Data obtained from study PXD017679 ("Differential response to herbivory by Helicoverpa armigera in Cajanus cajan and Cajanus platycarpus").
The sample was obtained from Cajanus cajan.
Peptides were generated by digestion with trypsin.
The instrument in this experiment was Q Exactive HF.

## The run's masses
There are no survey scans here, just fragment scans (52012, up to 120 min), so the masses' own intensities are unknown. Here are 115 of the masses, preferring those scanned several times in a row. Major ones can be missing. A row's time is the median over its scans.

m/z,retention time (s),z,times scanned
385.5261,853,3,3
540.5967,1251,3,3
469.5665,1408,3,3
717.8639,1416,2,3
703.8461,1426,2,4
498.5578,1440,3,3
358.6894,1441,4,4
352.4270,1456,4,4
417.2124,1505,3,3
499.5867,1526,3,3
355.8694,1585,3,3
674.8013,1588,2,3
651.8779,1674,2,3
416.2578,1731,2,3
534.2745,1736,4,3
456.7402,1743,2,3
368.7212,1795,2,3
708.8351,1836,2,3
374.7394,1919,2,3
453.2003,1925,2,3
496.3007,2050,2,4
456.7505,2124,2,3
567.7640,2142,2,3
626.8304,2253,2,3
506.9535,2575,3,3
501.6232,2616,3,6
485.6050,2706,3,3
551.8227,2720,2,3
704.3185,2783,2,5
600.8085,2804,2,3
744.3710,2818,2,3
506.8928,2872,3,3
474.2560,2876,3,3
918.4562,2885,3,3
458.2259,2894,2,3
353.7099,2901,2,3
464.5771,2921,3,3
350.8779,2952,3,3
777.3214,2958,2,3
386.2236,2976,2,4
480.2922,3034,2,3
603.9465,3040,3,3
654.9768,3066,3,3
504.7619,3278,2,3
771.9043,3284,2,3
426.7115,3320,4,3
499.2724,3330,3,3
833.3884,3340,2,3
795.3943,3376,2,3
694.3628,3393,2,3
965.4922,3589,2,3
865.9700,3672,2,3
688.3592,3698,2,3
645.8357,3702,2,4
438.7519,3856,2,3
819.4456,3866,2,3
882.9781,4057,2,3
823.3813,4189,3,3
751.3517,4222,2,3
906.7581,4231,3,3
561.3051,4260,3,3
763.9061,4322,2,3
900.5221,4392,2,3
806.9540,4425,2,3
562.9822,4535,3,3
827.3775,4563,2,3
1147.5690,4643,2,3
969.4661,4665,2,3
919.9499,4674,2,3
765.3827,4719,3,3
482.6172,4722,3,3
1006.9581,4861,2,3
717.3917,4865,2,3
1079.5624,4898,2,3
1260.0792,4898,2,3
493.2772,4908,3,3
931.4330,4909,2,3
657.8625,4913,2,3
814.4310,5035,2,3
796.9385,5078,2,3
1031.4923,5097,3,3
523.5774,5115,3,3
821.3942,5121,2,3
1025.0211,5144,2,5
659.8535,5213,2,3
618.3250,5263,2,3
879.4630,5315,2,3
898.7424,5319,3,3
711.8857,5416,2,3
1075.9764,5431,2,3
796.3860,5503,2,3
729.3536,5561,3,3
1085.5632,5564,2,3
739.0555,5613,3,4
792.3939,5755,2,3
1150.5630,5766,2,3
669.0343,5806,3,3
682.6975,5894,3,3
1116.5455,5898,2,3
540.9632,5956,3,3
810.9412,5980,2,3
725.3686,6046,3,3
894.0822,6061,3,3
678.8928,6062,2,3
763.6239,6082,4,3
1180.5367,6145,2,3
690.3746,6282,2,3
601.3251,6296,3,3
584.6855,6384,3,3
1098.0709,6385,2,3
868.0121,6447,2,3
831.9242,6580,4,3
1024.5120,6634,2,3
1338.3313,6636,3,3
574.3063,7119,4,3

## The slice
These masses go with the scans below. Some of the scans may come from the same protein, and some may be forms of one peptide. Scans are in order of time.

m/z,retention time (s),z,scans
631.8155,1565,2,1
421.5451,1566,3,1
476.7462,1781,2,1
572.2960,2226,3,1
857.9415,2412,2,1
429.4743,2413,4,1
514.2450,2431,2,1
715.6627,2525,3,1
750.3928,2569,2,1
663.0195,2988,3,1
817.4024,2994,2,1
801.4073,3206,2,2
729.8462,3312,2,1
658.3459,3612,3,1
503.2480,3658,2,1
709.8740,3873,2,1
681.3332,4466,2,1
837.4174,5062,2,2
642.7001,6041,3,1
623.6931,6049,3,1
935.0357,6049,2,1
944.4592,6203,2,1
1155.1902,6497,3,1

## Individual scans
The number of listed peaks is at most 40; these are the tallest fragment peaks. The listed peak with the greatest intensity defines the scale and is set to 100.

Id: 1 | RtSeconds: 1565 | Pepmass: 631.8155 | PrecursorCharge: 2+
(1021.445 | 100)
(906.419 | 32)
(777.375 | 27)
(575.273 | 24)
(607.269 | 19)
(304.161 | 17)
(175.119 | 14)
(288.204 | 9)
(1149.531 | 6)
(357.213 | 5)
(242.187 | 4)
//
Peak identities:
y(1)	175.12
b(2)	242.19
y(2)	304.16
b(3)	357.21
y(10)^2	575.27
y(5)	607.27
y(7)	777.38
y(8)	906.42
y(9)	1021.45
y(10)	1149.53
Candidates:
#1 IKDEGLSSEER, probability 99%
Protein: Feruloyl esterase A (KK1_006217, A0A151U2T8)

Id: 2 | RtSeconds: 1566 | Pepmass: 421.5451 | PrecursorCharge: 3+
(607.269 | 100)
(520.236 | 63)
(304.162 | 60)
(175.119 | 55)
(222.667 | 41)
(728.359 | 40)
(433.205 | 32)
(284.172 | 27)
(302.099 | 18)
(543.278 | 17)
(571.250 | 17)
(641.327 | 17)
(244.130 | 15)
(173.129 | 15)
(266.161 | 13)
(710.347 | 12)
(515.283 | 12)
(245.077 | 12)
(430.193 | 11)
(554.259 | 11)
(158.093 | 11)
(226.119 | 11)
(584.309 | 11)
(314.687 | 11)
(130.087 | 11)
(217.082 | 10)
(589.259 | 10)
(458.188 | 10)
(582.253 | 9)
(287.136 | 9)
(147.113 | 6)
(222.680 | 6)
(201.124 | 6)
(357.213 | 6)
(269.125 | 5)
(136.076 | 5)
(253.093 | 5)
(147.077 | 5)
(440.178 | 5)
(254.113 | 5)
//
Same neutral mass as scan 1, in a different charge state and at about the same time. Recurring here: scan 1's b(3), y(1), y(2) and y(5).
Peak identities:
y(1)-NH3	158.09
internal LS-CO	173.13
y(1)	175.12
internal LS	201.12
internal SE	217.08
internal KD	244.13
internal DE	245.08
y(2)-NH3	287.14
internal DEG	302.10
y(2)	304.16
b(3)	357.21
internal KDEG	430.19
y(3)	433.21
a(5)	515.28
y(4)	520.24
b(5)	543.28
y(5)-H2O	589.26
y(5)	607.27
Candidates:
#1 IKDEGLSSEER, probability 99%
Protein: Feruloyl esterase A (KK1_006217, A0A151U2T8)

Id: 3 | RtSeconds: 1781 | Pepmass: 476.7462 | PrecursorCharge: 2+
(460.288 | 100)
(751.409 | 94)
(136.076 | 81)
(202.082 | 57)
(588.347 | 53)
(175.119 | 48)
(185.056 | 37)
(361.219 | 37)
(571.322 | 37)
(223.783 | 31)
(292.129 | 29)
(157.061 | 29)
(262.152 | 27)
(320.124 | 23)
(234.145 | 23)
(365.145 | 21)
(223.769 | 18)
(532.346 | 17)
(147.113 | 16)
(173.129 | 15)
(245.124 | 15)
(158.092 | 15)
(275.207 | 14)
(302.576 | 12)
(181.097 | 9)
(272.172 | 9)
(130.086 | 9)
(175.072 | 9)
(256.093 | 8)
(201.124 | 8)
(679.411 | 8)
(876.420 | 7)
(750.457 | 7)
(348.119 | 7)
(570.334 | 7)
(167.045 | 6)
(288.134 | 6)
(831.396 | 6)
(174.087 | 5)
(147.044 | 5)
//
Peak identities:
Imm-Y	136.08
y(1)-NH3	158.09
a(2)	174.09
y(1)	175.12
b(2)-NH3	185.06
b(2)	202.08
y(2)-NH3	245.12
y(2)	262.15
internal YQ	292.13
b(3)-NH3	348.12
y(3)	361.22
b(3)	365.15
y(4)	460.29
y(5)-H2O	570.33
y(5)-NH3	571.32
y(5)	588.35
y(6)	751.41
Candidates:
#1 SNYQVVSR, probability 99%
Protein: Feruloyl esterase A (KK1_006217, A0A151U2T8)

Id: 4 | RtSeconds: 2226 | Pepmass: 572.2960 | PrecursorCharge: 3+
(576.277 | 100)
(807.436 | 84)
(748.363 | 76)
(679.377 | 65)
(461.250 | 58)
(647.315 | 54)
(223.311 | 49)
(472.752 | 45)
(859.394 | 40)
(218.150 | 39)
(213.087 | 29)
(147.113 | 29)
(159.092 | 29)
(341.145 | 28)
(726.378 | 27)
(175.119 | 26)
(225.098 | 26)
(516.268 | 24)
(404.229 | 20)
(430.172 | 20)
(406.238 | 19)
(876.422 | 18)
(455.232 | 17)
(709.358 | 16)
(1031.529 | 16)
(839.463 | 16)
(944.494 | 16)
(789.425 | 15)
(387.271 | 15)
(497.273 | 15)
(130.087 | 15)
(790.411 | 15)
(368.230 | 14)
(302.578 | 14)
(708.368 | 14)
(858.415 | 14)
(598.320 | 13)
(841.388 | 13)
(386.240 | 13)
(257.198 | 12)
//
Peak identities:
y(1)-NH3	130.09
y(1)	147.11
Imm-W	159.09
internal PD	213.09
y(2)	218.15
b(2)	257.20
internal PDQ	341.15
b(3)-H2O	368.23
b(3)	386.24
y(3)	404.23
internal ADGW	430.17
y(4)	461.25
y(5)	576.28
b(5)	598.32
y(6)	647.32
b(6)-H2O	708.37
b(6)-NH3	709.36
b(6)	726.38
y(7)	748.36
b(7)	839.46
y(8)-H2O	858.42
y(8)-NH3	859.39
y(8)	876.42
Candidates:
#1 KKEPDQLQTADGWAK, probability 99%
Protein: Photosystem I reaction center subunit XI, chloroplastic (KK1_018747, A0A151TAU0)

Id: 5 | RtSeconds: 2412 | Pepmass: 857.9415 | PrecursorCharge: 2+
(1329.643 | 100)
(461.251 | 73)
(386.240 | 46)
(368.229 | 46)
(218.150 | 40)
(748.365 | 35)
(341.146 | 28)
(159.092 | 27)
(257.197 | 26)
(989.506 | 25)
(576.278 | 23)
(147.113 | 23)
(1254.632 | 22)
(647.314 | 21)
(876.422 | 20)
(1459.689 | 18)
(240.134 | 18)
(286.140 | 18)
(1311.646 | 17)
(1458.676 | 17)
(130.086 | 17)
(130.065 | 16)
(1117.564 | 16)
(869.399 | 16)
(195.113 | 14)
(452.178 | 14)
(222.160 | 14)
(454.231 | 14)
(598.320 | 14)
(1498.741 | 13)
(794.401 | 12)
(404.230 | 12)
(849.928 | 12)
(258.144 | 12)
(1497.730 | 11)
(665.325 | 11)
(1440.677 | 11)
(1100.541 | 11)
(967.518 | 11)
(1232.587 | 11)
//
Same neutral mass as scan 4, at another charge, but 3 min later. Recurring here: that scan's y(1), y(2), y(3), y(4), y(5), y(6), y(7) and y(8).
Peak identities:
y(1)-NH3	130.09
y(1)	147.11
Imm-W	159.09
y(2)	218.15
internal KE-H2O	240.13
b(2)	257.20
internal KE	258.14
internal PDQ	341.15
b(3)-H2O	368.23
b(3)	386.24
y(3)	404.23
internal PDQL	454.23
y(4)	461.25
y(5)	576.28
b(5)	598.32
y(6)	647.31
y(12)^2	665.33
y(7)	748.37
y(8)	876.42
b(8)	967.52
y(9)	989.51
y(10)-NH3	1100.54
y(10)	1117.56
y(11)	1232.59
b(11)	1254.63
b(12)	1311.65
y(12)	1329.64
y(13)-H2O	1440.68
y(13)	1458.68
y(13) iso1	1459.69
b(13)	1497.73
b(13) iso1	1498.74
Candidates:
#1 KKEPDQLQTADGWAK, probability 99%
Protein: Photosystem I reaction center subunit XI, chloroplastic (KK1_018747, A0A151TAU0)

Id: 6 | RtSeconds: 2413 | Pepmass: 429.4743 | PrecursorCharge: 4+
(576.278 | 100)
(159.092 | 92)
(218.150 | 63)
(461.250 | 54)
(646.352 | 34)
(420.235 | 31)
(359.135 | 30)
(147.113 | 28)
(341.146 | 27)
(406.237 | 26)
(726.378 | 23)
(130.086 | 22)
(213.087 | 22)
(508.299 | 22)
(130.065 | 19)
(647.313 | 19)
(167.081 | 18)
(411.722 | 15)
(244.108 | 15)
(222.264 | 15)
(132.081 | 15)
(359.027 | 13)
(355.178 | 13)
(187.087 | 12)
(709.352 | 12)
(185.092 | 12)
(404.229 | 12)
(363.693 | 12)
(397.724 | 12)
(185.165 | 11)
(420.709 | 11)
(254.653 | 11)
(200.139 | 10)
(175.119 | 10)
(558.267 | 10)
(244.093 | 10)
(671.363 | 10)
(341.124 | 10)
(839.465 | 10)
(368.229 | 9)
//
Same neutral mass as scan 5, in a different charge state and at about the same time. The peaks in common include scan 5's y(1), y(2), y(3), y(4), y(5) and y(6).
Peak identities:
y(1)-NH3	130.09
y(1)	147.11
Imm-W	159.09
internal PD-CO	185.09
y(2)-H2O	200.14
internal PD	213.09
y(2)	218.15
internal DQ	244.09
internal GW	244.11
internal PDQ	341.15
b(6)-NH3^2	355.18
internal DGW	359.14
b(6)^2	363.69
b(3)-H2O	368.23
y(3)	404.23
b(7)-NH3^2	411.72
b(7)^2	420.24
y(4)	461.25
y(5)-H2O	558.27
y(5)	576.28
y(6)	647.31
b(6)-NH3	709.35
b(6)	726.38
b(7)	839.47
Candidates:
#1 KKEPDQLQTADGWAK, probability 99%
Protein: Photosystem I reaction center subunit XI, chloroplastic (KK1_018747, A0A151TAU0)

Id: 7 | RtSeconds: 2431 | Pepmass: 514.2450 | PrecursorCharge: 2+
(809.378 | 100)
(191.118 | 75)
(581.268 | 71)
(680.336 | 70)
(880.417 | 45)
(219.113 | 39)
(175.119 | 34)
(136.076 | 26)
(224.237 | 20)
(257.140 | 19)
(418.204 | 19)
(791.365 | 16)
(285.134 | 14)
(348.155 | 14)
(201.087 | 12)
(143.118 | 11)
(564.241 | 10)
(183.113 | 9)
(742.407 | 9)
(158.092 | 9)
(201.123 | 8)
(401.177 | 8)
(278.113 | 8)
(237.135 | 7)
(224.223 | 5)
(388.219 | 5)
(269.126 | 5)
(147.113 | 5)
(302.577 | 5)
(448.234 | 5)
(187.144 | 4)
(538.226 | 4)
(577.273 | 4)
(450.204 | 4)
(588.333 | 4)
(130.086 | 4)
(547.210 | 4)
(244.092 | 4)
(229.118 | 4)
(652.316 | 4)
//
Peak identities:
Imm-Y	136.08
y(1)-NH3	158.09
y(1)	175.12
a(2)	191.12
internal AE	201.09
internal EV-CO	201.12
b(2)	219.11
internal EV	229.12
internal NE	244.09
internal YN	278.11
b(3)	348.16
y(3)-NH3	401.18
y(3)	418.20
y(4)-NH3	564.24
y(4)	581.27
y(5)	680.34
y(6)-H2O	791.37
y(6)	809.38
y(7)	880.42
Candidates:
#1 FAEVYNER, probability 99%
Protein: Feruloyl esterase A (KK1_006217, A0A151U2T8)

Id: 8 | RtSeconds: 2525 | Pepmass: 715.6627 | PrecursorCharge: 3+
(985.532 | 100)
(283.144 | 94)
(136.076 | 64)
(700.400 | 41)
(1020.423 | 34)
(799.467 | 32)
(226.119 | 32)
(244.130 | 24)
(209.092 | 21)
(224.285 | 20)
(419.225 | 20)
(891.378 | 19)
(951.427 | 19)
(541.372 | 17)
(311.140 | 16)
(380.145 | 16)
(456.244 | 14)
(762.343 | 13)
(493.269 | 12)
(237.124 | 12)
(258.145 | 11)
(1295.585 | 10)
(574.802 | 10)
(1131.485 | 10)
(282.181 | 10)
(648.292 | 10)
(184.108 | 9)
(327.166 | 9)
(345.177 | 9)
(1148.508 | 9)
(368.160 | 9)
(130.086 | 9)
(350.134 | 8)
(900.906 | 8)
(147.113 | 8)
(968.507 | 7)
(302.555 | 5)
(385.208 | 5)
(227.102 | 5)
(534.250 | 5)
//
Peak identities:
y(1)-NH3	130.09
Imm-Y	136.08
y(1)	147.11
b(2)-H2O	226.12
b(2)-NH3	227.10
b(2)	244.13
y(2)-NH3	258.15
b(3)-H2O	327.17
b(3)	345.18
internal TYD	380.15
y(4)	419.23
y(5)	534.25
y(6)	648.29
y(7)	762.34
y(8)	891.38
y(15)^2	900.91
y(16)^2	951.43
y(9)	1020.42
y(10)-NH3	1131.49
y(10)	1148.51
y(11)	1295.59
Candidates:
#1 DKTYDLNFKEENNDGSQK, probability 99%
Protein: phosphopyruvate hydratase (KK1_045492, A0A151QTQ7)

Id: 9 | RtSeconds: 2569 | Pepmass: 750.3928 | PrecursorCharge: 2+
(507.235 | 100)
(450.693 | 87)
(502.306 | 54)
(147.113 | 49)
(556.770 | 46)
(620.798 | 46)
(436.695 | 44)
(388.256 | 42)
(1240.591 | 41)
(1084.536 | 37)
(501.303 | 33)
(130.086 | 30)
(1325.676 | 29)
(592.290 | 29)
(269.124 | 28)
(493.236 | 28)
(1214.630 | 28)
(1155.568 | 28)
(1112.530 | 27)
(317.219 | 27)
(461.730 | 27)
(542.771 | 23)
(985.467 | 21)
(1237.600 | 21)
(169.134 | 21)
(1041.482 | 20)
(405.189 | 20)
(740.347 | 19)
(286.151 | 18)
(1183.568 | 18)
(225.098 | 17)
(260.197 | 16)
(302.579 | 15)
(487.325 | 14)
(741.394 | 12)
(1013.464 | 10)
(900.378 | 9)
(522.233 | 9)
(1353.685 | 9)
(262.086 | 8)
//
Peak identities:
y(1)-NH3	130.09
y(1)	147.11
y(2)	260.20
b(2)-NH3	269.12
b(2)	286.15
y(3)	317.22
y(4)	388.26
b(7)^2	450.69
y(5)	487.33
b(8)^2	507.24
b(9)^2	556.77
b(10)^2	592.29
b(11)^2	620.80
b(6)	740.35
precursor-H2O^2	741.39
b(7)	900.38
a(8)	985.47
b(8)	1013.46
a(9)	1084.54
b(9)	1112.53
a(10)	1155.57
b(10)	1183.57
y(11)	1214.63
b(11)	1240.59
a(12)	1325.68
b(12)	1353.69
Candidates:
#1 ERPYGHC[Carbamidomethyl]LVAGIK, probability 98%
Protein: 60S ribosomal protein L27 (KK1_027968, A0A151S618)

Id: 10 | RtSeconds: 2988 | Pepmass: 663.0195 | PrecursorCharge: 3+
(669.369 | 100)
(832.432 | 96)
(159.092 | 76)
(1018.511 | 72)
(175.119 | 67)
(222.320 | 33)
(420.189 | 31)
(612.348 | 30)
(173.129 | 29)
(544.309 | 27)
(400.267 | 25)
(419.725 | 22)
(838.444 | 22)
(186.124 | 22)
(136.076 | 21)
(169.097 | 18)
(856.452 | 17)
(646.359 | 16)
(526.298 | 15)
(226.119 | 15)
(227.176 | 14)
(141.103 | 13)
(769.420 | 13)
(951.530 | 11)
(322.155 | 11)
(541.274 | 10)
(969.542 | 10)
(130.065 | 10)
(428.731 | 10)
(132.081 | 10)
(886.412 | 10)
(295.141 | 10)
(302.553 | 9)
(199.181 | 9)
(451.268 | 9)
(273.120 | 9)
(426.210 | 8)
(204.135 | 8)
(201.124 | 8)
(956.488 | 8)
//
Peak identities:
Imm-Y	136.08
internal AP-CO	141.10
Imm-W	159.09
internal AP	169.10
a(2)	173.13
b(2)	201.12
internal PQ	226.12
y(3)	400.27
b(8)-H2O^2	419.73
internal GPDR	426.21
b(8)^2	428.73
b(5)-H2O	526.30
b(5)	544.31
y(5)	612.35
y(6)	669.37
b(7)	769.42
y(7)	832.43
b(8)-H2O	838.44
b(8)	856.45
b(9)-H2O	951.53
b(9)	969.54
y(8)	1018.51
Candidates:
#1 TVK[Carbamidomethyl]SAPQSIWYGPDRPK, probability 70%
Protein: Chlorophyll a-b binding protein, chloroplastic (KK1_041897, A0A151R327), if the peptide is right

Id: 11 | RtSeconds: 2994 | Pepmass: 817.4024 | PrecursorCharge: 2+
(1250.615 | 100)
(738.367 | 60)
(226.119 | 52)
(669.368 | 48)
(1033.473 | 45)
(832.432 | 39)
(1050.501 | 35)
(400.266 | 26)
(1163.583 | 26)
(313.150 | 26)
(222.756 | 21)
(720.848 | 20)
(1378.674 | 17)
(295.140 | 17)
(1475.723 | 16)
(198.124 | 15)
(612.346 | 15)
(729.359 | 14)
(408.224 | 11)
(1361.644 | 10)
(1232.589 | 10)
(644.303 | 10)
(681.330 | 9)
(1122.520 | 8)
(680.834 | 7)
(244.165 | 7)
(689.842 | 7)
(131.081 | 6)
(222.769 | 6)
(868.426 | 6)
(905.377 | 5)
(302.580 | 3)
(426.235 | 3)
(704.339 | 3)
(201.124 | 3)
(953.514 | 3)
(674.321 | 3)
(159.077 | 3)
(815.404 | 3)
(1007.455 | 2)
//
Peak identities:
a(2)	131.08
b(2)	159.08
internal PQ-CO	198.12
internal SI	201.12
internal PQ	226.12
y(2)	244.17
internal PQS-H2O	295.14
internal PQS	313.15
y(3)	400.27
internal PQSI	426.24
y(5)	612.35
internal PQSIW[Dioxidation]	644.30
y(6)	669.37
y(11)-H2O^2	680.83
y(11)-NH3^2	681.33
y(11)^2	689.84
y(12)-H2O^2	729.36
y(12)^2	738.37
y(7)-NH3	815.40
y(7)	832.43
y(8)-NH3	1033.47
y(8)	1050.50
y(9)	1163.58
y(10)	1250.62
y(11)-NH3	1361.64
y(11)	1378.67
y(12)	1475.72
Candidates:
#1 SAPQSIW[Dioxidation]YGPDRPK, probability 90%
Protein: Chlorophyll a-b binding protein, chloroplastic (KK1_041897, A0A151R327)

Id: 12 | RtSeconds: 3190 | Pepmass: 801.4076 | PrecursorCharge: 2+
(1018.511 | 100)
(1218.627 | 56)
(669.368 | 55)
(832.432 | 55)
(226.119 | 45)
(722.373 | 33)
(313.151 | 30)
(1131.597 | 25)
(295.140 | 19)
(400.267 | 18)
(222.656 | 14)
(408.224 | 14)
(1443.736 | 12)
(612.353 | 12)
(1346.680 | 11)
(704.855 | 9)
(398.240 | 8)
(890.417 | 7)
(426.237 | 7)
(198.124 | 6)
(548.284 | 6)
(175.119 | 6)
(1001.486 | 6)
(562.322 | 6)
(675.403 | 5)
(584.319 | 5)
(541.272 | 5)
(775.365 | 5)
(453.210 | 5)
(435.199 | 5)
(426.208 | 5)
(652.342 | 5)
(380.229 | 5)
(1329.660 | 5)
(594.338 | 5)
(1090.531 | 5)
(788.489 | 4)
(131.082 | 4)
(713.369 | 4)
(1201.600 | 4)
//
Compared with scan 11, the neutral mass is about 31.99 Da lighter. The peaks in common include scan 11's y(3), y(6) and y(7). Moved by the same mass: that scan's y(8) to 1018.51, y(9) to 1131.60, y(10) to 1218.63, y(11) to 1346.68, y(12) to 1443.74.
Peak identities:
a(2)	131.08
internal PQ-CO	198.12
internal PQ	226.12
internal PQS-H2O	295.14
internal PQS	313.15
y(3)	400.27
internal GPDR	426.21
internal PQSI	426.24
b(5)-H2O	453.21
y(5)-H2O	594.34
y(6)-NH3	652.34
y(6)	669.37
y(12)-H2O^2	713.37
y(12)^2	722.37
y(7)	832.43
y(8)-NH3	1001.49
y(8)	1018.51
y(9)	1131.60
y(10)-NH3	1201.60
y(10)	1218.63
y(11)-NH3	1329.66
y(11)	1346.68
y(12)	1443.74
Candidates:
#1 SAPQSIWYGPDRPK, probability 99%
Protein: Chlorophyll a-b binding protein, chloroplastic (KK1_041897, A0A151R327)

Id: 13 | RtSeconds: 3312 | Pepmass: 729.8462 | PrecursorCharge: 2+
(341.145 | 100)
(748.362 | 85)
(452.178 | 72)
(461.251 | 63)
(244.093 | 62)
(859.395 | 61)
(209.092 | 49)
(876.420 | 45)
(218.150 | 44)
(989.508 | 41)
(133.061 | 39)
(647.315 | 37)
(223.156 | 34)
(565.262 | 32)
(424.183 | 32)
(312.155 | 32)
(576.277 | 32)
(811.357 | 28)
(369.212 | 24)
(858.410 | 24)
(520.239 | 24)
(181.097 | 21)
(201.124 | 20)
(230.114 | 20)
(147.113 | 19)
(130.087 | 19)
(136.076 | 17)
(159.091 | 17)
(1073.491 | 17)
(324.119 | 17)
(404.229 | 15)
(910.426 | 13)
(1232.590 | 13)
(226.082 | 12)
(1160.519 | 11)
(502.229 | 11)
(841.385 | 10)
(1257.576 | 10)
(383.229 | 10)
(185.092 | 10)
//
Relative to scan 4, this peptide measures about 256.19 Da lighter. The peaks in common include that scan's y(1), y(2), y(3), y(4), y(5), y(6), y(7) and y(8).
Peak identities:
y(1)-NH3	130.09
y(1)	147.11
Imm-W	159.09
y(2)-NH3	201.12
b(2)-H2O	209.09
y(2)	218.15
internal QT	230.11
internal DQ	244.09
b(3)-H2O	324.12
internal PDQ	341.15
y(3)	404.23
b(4)-H2O	452.18
y(4)	461.25
b(5)-H2O	565.26
y(5)	576.28
y(6)	647.32
y(7)	748.36
y(8)-H2O	858.41
y(8)-NH3	859.40
y(8)	876.42
y(9)	989.51
y(11)	1232.59
Candidates:
#1 EPDQLQTADGWAK, probability 99%
Protein: Photosystem I reaction center subunit XI, chloroplastic (KK1_018747, A0A151TAU0)

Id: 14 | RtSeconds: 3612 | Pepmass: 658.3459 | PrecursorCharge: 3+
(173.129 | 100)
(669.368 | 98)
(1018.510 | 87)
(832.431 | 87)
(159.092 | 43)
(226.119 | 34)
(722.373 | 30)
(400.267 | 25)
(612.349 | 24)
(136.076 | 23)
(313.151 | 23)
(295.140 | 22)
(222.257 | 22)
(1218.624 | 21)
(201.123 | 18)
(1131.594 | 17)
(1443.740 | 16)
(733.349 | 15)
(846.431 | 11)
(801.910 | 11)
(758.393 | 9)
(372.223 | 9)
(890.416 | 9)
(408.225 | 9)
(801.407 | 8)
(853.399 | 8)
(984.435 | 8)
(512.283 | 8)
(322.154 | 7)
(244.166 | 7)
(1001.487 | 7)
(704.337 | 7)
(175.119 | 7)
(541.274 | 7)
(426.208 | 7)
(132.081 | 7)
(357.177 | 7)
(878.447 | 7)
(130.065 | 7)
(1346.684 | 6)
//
Against scan 12, this peptide measures about 371.22 Da heavier. The peaks in common include scan 12's y(6), y(7), y(8), y(9), y(10), y(11), y(12) and y(12)^2.
Peak identities:
Imm-Y	136.08
Imm-W	159.09
a(2)	173.13
b(2)	201.12
internal PQ	226.12
y(2)	244.17
internal PQS-H2O	295.14
internal PQS	313.15
b(3)	372.22
y(3)	400.27
internal GPDR	426.21
b(5)-H2O	512.28
y(5)	612.35
y(6)	669.37
y(12)^2	722.37
y(14)^2	801.41
y(14)^2 iso1	801.91
y(7)	832.43
y(15)-NH3^2	878.45
y(8)-NH3	1001.49
y(8)	1018.51
y(9)	1131.59
y(10)	1218.62
y(11)	1346.68
y(12)	1443.74
Candidates:
#1 TVK[Carbamyl]SAPQSIWYGPDRPK, probability 85%
Protein: Chlorophyll a-b binding protein, chloroplastic (KK1_041897, A0A151R327)

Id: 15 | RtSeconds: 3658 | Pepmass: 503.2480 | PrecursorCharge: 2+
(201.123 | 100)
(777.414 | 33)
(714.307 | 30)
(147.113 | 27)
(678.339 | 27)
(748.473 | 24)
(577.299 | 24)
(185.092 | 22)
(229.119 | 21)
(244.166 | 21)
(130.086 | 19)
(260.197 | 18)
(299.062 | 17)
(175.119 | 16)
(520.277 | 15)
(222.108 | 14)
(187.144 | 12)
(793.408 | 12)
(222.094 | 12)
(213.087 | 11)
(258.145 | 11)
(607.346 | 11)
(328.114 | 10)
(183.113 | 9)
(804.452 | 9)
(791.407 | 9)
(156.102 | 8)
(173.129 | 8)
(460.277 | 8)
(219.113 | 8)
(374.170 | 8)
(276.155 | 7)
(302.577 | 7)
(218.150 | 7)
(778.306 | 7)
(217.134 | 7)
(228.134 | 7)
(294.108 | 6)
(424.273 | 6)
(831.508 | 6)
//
Peak identities:
y(1)-NH3	130.09
y(1)	147.11
a(2)	185.09
b(2)	213.09
y(2)	260.20
b(3)	328.11
y(4)	460.28
y(5)	607.35
y(7)	793.41
Candidates:
#1 DPDAFAELK, probability 99%
Protein: Chlorophyll a-b binding protein, chloroplastic (KK1_041897, A0A151R327)

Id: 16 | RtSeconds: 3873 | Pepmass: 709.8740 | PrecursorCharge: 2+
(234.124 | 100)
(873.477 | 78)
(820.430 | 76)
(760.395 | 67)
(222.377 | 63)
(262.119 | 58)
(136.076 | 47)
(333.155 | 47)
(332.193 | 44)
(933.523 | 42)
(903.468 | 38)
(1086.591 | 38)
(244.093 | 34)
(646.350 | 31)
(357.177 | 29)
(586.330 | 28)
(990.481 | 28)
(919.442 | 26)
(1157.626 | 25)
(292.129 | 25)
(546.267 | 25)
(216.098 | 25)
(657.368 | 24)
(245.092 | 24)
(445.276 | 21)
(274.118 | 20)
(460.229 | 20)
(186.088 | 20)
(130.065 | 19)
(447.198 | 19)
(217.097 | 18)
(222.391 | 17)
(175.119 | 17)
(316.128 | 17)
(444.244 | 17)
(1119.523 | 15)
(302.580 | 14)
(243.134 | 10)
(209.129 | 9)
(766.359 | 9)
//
Peak identities:
internal AN	186.09
a(2)	234.12
b(2)-NH3	245.09
b(2)	262.12
b(3)-NH3	316.13
y(3)	332.19
b(3)	333.16
y(4)	445.28
b(4)	447.20
b(5)	546.27
y(6)	646.35
y(7)	760.40
y(8)	873.48
y(10)	1086.59
y(11)	1157.63
Candidates:
#1 NFANVINSNIGQK, probability 99%
Protein: Feruloyl esterase A (KK1_006217, A0A151U2T8)

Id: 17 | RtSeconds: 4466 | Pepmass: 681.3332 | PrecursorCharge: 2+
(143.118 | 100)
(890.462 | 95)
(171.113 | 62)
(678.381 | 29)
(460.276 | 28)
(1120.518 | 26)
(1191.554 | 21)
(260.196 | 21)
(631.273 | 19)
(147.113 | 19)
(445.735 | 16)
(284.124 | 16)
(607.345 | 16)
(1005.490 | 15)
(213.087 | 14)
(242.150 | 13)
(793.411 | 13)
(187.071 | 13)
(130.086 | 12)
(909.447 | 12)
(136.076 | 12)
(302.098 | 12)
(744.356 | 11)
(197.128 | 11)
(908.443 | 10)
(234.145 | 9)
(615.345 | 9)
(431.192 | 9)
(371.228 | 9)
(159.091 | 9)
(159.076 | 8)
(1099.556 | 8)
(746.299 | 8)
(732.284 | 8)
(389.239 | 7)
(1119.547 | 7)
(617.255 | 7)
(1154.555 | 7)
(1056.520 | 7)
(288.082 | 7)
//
Compared with scan 15, the neutral mass is about 356.17 Da heavier. The peaks in common include scan 15's y(1), y(2), y(4), y(5) and y(7).
Peak identities:
y(1)-NH3	130.09
a(2)	143.12
y(1)	147.11
internal AD-CO	159.08
b(2)	171.11
internal AD	187.07
internal DP	213.09
b(3)	242.15
y(2)	260.20
internal PDA	284.12
internal ADD	302.10
y(3)-H2O	371.23
y(3)	389.24
internal PDAF	431.19
y(8)^2	445.74
y(4)	460.28
y(5)	607.35
internal PDAFAE	631.27
y(6)	678.38
y(7)	793.41
y(8)	890.46
y(9)	1005.49
y(10)	1120.52
y(11)	1191.55
Candidates:
#1 GLADDPDAFAELK, probability 99%
Protein: Chlorophyll a-b binding protein, chloroplastic (KK1_041897, A0A151R327)

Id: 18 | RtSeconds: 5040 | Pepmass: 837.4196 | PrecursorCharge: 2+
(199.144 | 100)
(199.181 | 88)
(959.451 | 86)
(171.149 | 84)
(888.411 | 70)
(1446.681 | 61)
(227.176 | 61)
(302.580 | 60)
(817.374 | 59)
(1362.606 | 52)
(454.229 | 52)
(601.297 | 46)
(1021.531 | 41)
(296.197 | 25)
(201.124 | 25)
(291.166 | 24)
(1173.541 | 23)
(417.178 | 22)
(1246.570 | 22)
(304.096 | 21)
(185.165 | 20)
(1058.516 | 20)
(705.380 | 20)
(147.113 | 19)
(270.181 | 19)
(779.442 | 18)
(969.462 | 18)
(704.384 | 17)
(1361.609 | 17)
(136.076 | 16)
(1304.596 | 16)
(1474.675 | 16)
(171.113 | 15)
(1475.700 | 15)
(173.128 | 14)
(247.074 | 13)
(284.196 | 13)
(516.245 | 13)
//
Peak identities:
Imm-Y	136.08
y(1)	147.11
internal IG	171.11
a(2)	171.15
b(2)	199.14
internal MD	247.07
internal VIG	270.18
y(3)	291.17
internal GMD	304.10
internal IGMD	417.18
y(4)	454.23
y(5)	601.30
y(7)	817.37
y(8)	888.41
y(9)	959.45
y(10)	1058.52
y(11)	1173.54
y(13)	1361.61
y(13) iso1	1362.61
y(14)	1474.68
Candidates:
#1 VVIGMDVAASEFYGSK with an M+1 precursor, probability 99%
Protein: phosphopyruvate hydratase (KK1_045492, A0A151QTQ7)

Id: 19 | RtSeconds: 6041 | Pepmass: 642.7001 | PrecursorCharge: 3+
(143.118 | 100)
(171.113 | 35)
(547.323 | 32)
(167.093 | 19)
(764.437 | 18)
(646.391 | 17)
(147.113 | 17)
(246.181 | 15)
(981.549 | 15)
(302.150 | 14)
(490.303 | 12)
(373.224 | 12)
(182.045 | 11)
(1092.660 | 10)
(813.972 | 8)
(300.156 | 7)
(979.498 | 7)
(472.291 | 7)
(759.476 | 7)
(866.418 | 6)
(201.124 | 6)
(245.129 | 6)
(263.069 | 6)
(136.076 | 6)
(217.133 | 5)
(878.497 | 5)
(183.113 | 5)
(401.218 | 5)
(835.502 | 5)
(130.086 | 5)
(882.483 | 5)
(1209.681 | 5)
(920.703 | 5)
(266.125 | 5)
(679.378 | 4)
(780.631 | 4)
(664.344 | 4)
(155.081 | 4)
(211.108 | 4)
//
Peak identities:
y(1)-NH3	130.09
Imm-Y	136.08
a(2)	143.12
y(1)	147.11
internal GP	155.08
b(2)	171.11
internal PF-CO	217.13
internal PF	245.13
y(2)	246.18
internal AH[Carbamidomethyl]	266.13
b(3)	300.16
internal GPF	302.15
internal VGPF	401.22
y(4)-H2O	472.29
y(4)	490.30
y(5)	547.32
y(6)	646.39
y(7)	759.48
y(14)^2	764.44
y(15)^2	813.97
y(16)^2	878.50
Candidates:
#1 GIEVGLAH[Carbamidomethyl]GYLLVGPFVK, probability 70%
Protein: Photosystem I reaction center subunit XI, chloroplastic (KK1_018747, A0A151TAU0), if the peptide is right

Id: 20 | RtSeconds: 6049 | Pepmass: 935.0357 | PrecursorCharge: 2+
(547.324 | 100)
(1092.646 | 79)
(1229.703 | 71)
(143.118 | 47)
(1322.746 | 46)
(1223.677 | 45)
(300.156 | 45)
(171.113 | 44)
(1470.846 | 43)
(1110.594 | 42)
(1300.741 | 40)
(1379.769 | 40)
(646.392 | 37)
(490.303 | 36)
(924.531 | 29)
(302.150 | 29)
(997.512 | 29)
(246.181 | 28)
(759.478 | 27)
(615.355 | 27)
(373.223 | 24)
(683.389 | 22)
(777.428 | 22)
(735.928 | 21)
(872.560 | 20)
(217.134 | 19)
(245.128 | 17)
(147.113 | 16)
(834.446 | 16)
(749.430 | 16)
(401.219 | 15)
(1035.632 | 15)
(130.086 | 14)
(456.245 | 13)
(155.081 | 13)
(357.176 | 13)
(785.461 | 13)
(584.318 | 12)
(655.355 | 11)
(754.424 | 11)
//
Peak identities:
y(1)-NH3	130.09
a(2)	143.12
y(1)	147.11
internal GP	155.08
b(2)	171.11
internal PF-CO	217.13
internal PF	245.13
y(2)	246.18
b(3)	300.16
internal GPF	302.15
internal VGPF	401.22
b(5)	456.25
y(4)	490.30
y(5)	547.32
y(11)^2	615.36
y(6)	646.39
y(14)^2	735.93
a(8)	749.43
y(7)	759.48
b(8)	777.43
y(15)^2	785.46
b(9)	834.45
y(8)	872.56
b(10)	997.51
y(9)	1035.63
y(10)	1092.65
b(11)	1110.59
b(12)	1223.68
y(11)	1229.70
y(12)	1300.74
b(13)	1322.75
b(14)	1379.77
y(14)	1470.85
Candidates:
#1 GIEVGLAHGYLLVGPFVK, probability 99%
Protein: Photosystem I reaction center subunit XI, chloroplastic (KK1_018747, A0A151TAU0)

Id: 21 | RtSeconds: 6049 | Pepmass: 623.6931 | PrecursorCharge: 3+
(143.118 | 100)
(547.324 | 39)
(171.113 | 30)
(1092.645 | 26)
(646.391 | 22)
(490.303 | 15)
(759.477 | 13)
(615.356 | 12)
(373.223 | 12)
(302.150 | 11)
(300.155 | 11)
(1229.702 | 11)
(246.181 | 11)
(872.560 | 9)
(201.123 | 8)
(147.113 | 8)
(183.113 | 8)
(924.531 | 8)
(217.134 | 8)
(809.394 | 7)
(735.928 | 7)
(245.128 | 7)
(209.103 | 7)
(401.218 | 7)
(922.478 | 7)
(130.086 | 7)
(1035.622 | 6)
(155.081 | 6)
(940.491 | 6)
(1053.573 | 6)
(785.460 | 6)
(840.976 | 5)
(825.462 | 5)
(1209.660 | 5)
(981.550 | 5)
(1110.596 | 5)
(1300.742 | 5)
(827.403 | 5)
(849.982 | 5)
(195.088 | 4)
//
Same neutral mass as scan 20, at another charge and at about the same time. The peaks in common include scan 20's y(8), y(9), y(10), y(11), y(11)^2, y(12), y(14)^2 and y(15)^2.
Peak identities:
y(1)-NH3	130.09
a(2)	143.12
y(1)	147.11
internal GP	155.08
b(2)	171.11
internal HG	195.09
internal AH	209.10
internal PF-CO	217.13
internal PF	245.13
y(2)	246.18
b(3)	300.16
internal GPF	302.15
internal VGPF	401.22
y(4)	490.30
y(5)	547.32
y(11)^2	615.36
y(6)	646.39
y(14)^2	735.93
y(7)	759.48
y(15)^2	785.46
y(16)-H2O^2	840.98
y(16)^2	849.98
y(8)	872.56
y(9)	1035.62
y(10)	1092.65
b(11)	1110.60
y(11)	1229.70
y(12)	1300.74
Candidates:
#1 GIEVGLAHGYLLVGPFVK, probability 99%
Protein: Photosystem I reaction center subunit XI, chloroplastic (KK1_018747, A0A151TAU0)

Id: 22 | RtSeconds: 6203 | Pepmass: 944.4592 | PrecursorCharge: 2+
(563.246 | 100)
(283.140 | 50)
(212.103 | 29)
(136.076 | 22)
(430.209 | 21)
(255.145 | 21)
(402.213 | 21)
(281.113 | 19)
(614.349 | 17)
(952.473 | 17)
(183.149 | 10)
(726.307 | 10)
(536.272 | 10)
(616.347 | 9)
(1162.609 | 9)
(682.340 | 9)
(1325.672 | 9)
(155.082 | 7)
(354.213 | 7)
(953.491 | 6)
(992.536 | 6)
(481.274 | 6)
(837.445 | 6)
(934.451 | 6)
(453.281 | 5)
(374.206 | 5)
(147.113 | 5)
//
Peak identities:
Imm-Y	136.08
internal GP	155.08
internal GGP	212.10
y(2)	281.11
internal PGGA	283.14
internal PIY	374.21
internal PGGAF	430.21
a(6)	453.28
b(6)	481.27
y(6)	563.25
y(7)	726.31
b(10)	837.45
b(11)	952.47
b(13)	1162.61
b(14)	1325.67
Candidates:
#1 VGGGPLGEGLDPIYPGGAFD, probability 90%
Protein: Chlorophyll a-b binding protein, chloroplastic (KK1_041897, A0A151R327)

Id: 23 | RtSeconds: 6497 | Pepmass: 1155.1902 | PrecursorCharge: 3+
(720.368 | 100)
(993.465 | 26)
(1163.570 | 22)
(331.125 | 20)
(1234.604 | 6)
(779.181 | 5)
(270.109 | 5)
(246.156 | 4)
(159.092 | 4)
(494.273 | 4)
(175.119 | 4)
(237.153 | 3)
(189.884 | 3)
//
Peak identities:
Imm-W	159.09
y(1)	175.12
y(2)	246.16
internal PGD	270.11
b(3)	331.13
y(4)	494.27
y(6)	720.37
y(9)	993.47
y(11)	1163.57
y(12)	1234.60
Candidates:
#1 SDQIPSYLTGEFPGDYGWDTAGLSADPETFAR, probability 90%
Protein: Chlorophyll a-b binding protein, chloroplastic (KK1_041897, A0A151R327)

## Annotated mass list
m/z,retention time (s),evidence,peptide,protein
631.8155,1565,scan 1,IKDEGLSSEER,Feruloyl esterase A (A0A151U2T8)
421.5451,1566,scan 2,IKDEGLSSEER,Feruloyl esterase A (A0A151U2T8)
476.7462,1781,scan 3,SNYQVVSR,Feruloyl esterase A (A0A151U2T8)
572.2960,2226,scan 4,KKEPDQLQTADGWAK,"Photosystem I reaction center subunit XI, chloroplastic (A0A151TAU0)"
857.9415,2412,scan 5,KKEPDQLQTADGWAK,"Photosystem I reaction center subunit XI, chloroplastic (A0A151TAU0)"
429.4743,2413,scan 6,KKEPDQLQTADGWAK,"Photosystem I reaction center subunit XI, chloroplastic (A0A151TAU0)"
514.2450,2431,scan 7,FAEVYNER,Feruloyl esterase A (A0A151U2T8)
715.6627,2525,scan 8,DKTYDLNFKEENNDGSQK,phosphopyruvate hydratase (A0A151QTQ7)
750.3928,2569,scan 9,ERPYGHC[Carbamidomethyl]LVAGIK,60S ribosomal protein L27 (A0A151S618)
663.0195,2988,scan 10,TVK[Carbamidomethyl]SAPQSIWYGPDRPK (uncertain),"Chlorophyll a-b binding protein, chloroplastic (A0A151R327), if the peptide is right"
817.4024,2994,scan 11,SAPQSIW[Dioxidation]YGPDRPK,"Chlorophyll a-b binding protein, chloroplastic (A0A151R327)"
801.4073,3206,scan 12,SAPQSIWYGPDRPK,"Chlorophyll a-b binding protein, chloroplastic (A0A151R327)"
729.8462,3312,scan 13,EPDQLQTADGWAK,"Photosystem I reaction center subunit XI, chloroplastic (A0A151TAU0)"
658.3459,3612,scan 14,TVK[Carbamyl]SAPQSIWYGPDRPK,"Chlorophyll a-b binding protein, chloroplastic (A0A151R327)"
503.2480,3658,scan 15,DPDAFAELK,"Chlorophyll a-b binding protein, chloroplastic (A0A151R327)"
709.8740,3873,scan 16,NFANVINSNIGQK,Feruloyl esterase A (A0A151U2T8)
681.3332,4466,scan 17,GLADDPDAFAELK,"Chlorophyll a-b binding protein, chloroplastic (A0A151R327)"
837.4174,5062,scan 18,VVIGMDVAASEFYGSK with an M+1 precursor,phosphopyruvate hydratase (A0A151QTQ7)
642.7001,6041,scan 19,GIEVGLAH[Carbamidomethyl]GYLLVGPFVK (uncertain),"Photosystem I reaction center subunit XI, chloroplastic (A0A151TAU0), if the peptide is right"
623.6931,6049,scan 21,GIEVGLAHGYLLVGPFVK,"Photosystem I reaction center subunit XI, chloroplastic (A0A151TAU0)"
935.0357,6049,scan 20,GIEVGLAHGYLLVGPFVK,"Photosystem I reaction center subunit XI, chloroplastic (A0A151TAU0)"
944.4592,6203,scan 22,VGGGPLGEGLDPIYPGGAFD,"Chlorophyll a-b binding protein, chloroplastic (A0A151R327)"
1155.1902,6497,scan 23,SDQIPSYLTGEFPGDYGWDTAGLSADPETFAR,"Chlorophyll a-b binding protein, chloroplastic (A0A151R327)"

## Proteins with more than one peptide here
- Scans 1, 2, 3, 7 and 16: 4 peptides of Feruloyl esterase A (KK1_006217, A0A151U2T8). These scans cover residues 329-341, 435-445, 699-706 and 814-821 of its 830 residues.
- Scans 4, 5, 6, 13, 20 and 21: 3 peptides of Photosystem I reaction center subunit XI, chloroplastic (KK1_018747, A0A151TAU0). These scans cover residues 99-116 and 170-184 of its 214 residues. Scan 19 may belong here too.
- Scans 8 and 18: 2 peptides of phosphopyruvate hydratase (KK1_045492, A0A151QTQ7). These scans cover residues 76-109 of its 246 residues.
- Scans 11, 12, 14, 15, 17, 22 and 23: 6 peptides of Chlorophyll a-b binding protein, chloroplastic (KK1_041897, A0A151R327). These scans cover residues 40-56, 62-93, 176-195 and 198-210 of its 265 residues. Scan 10 may belong here too.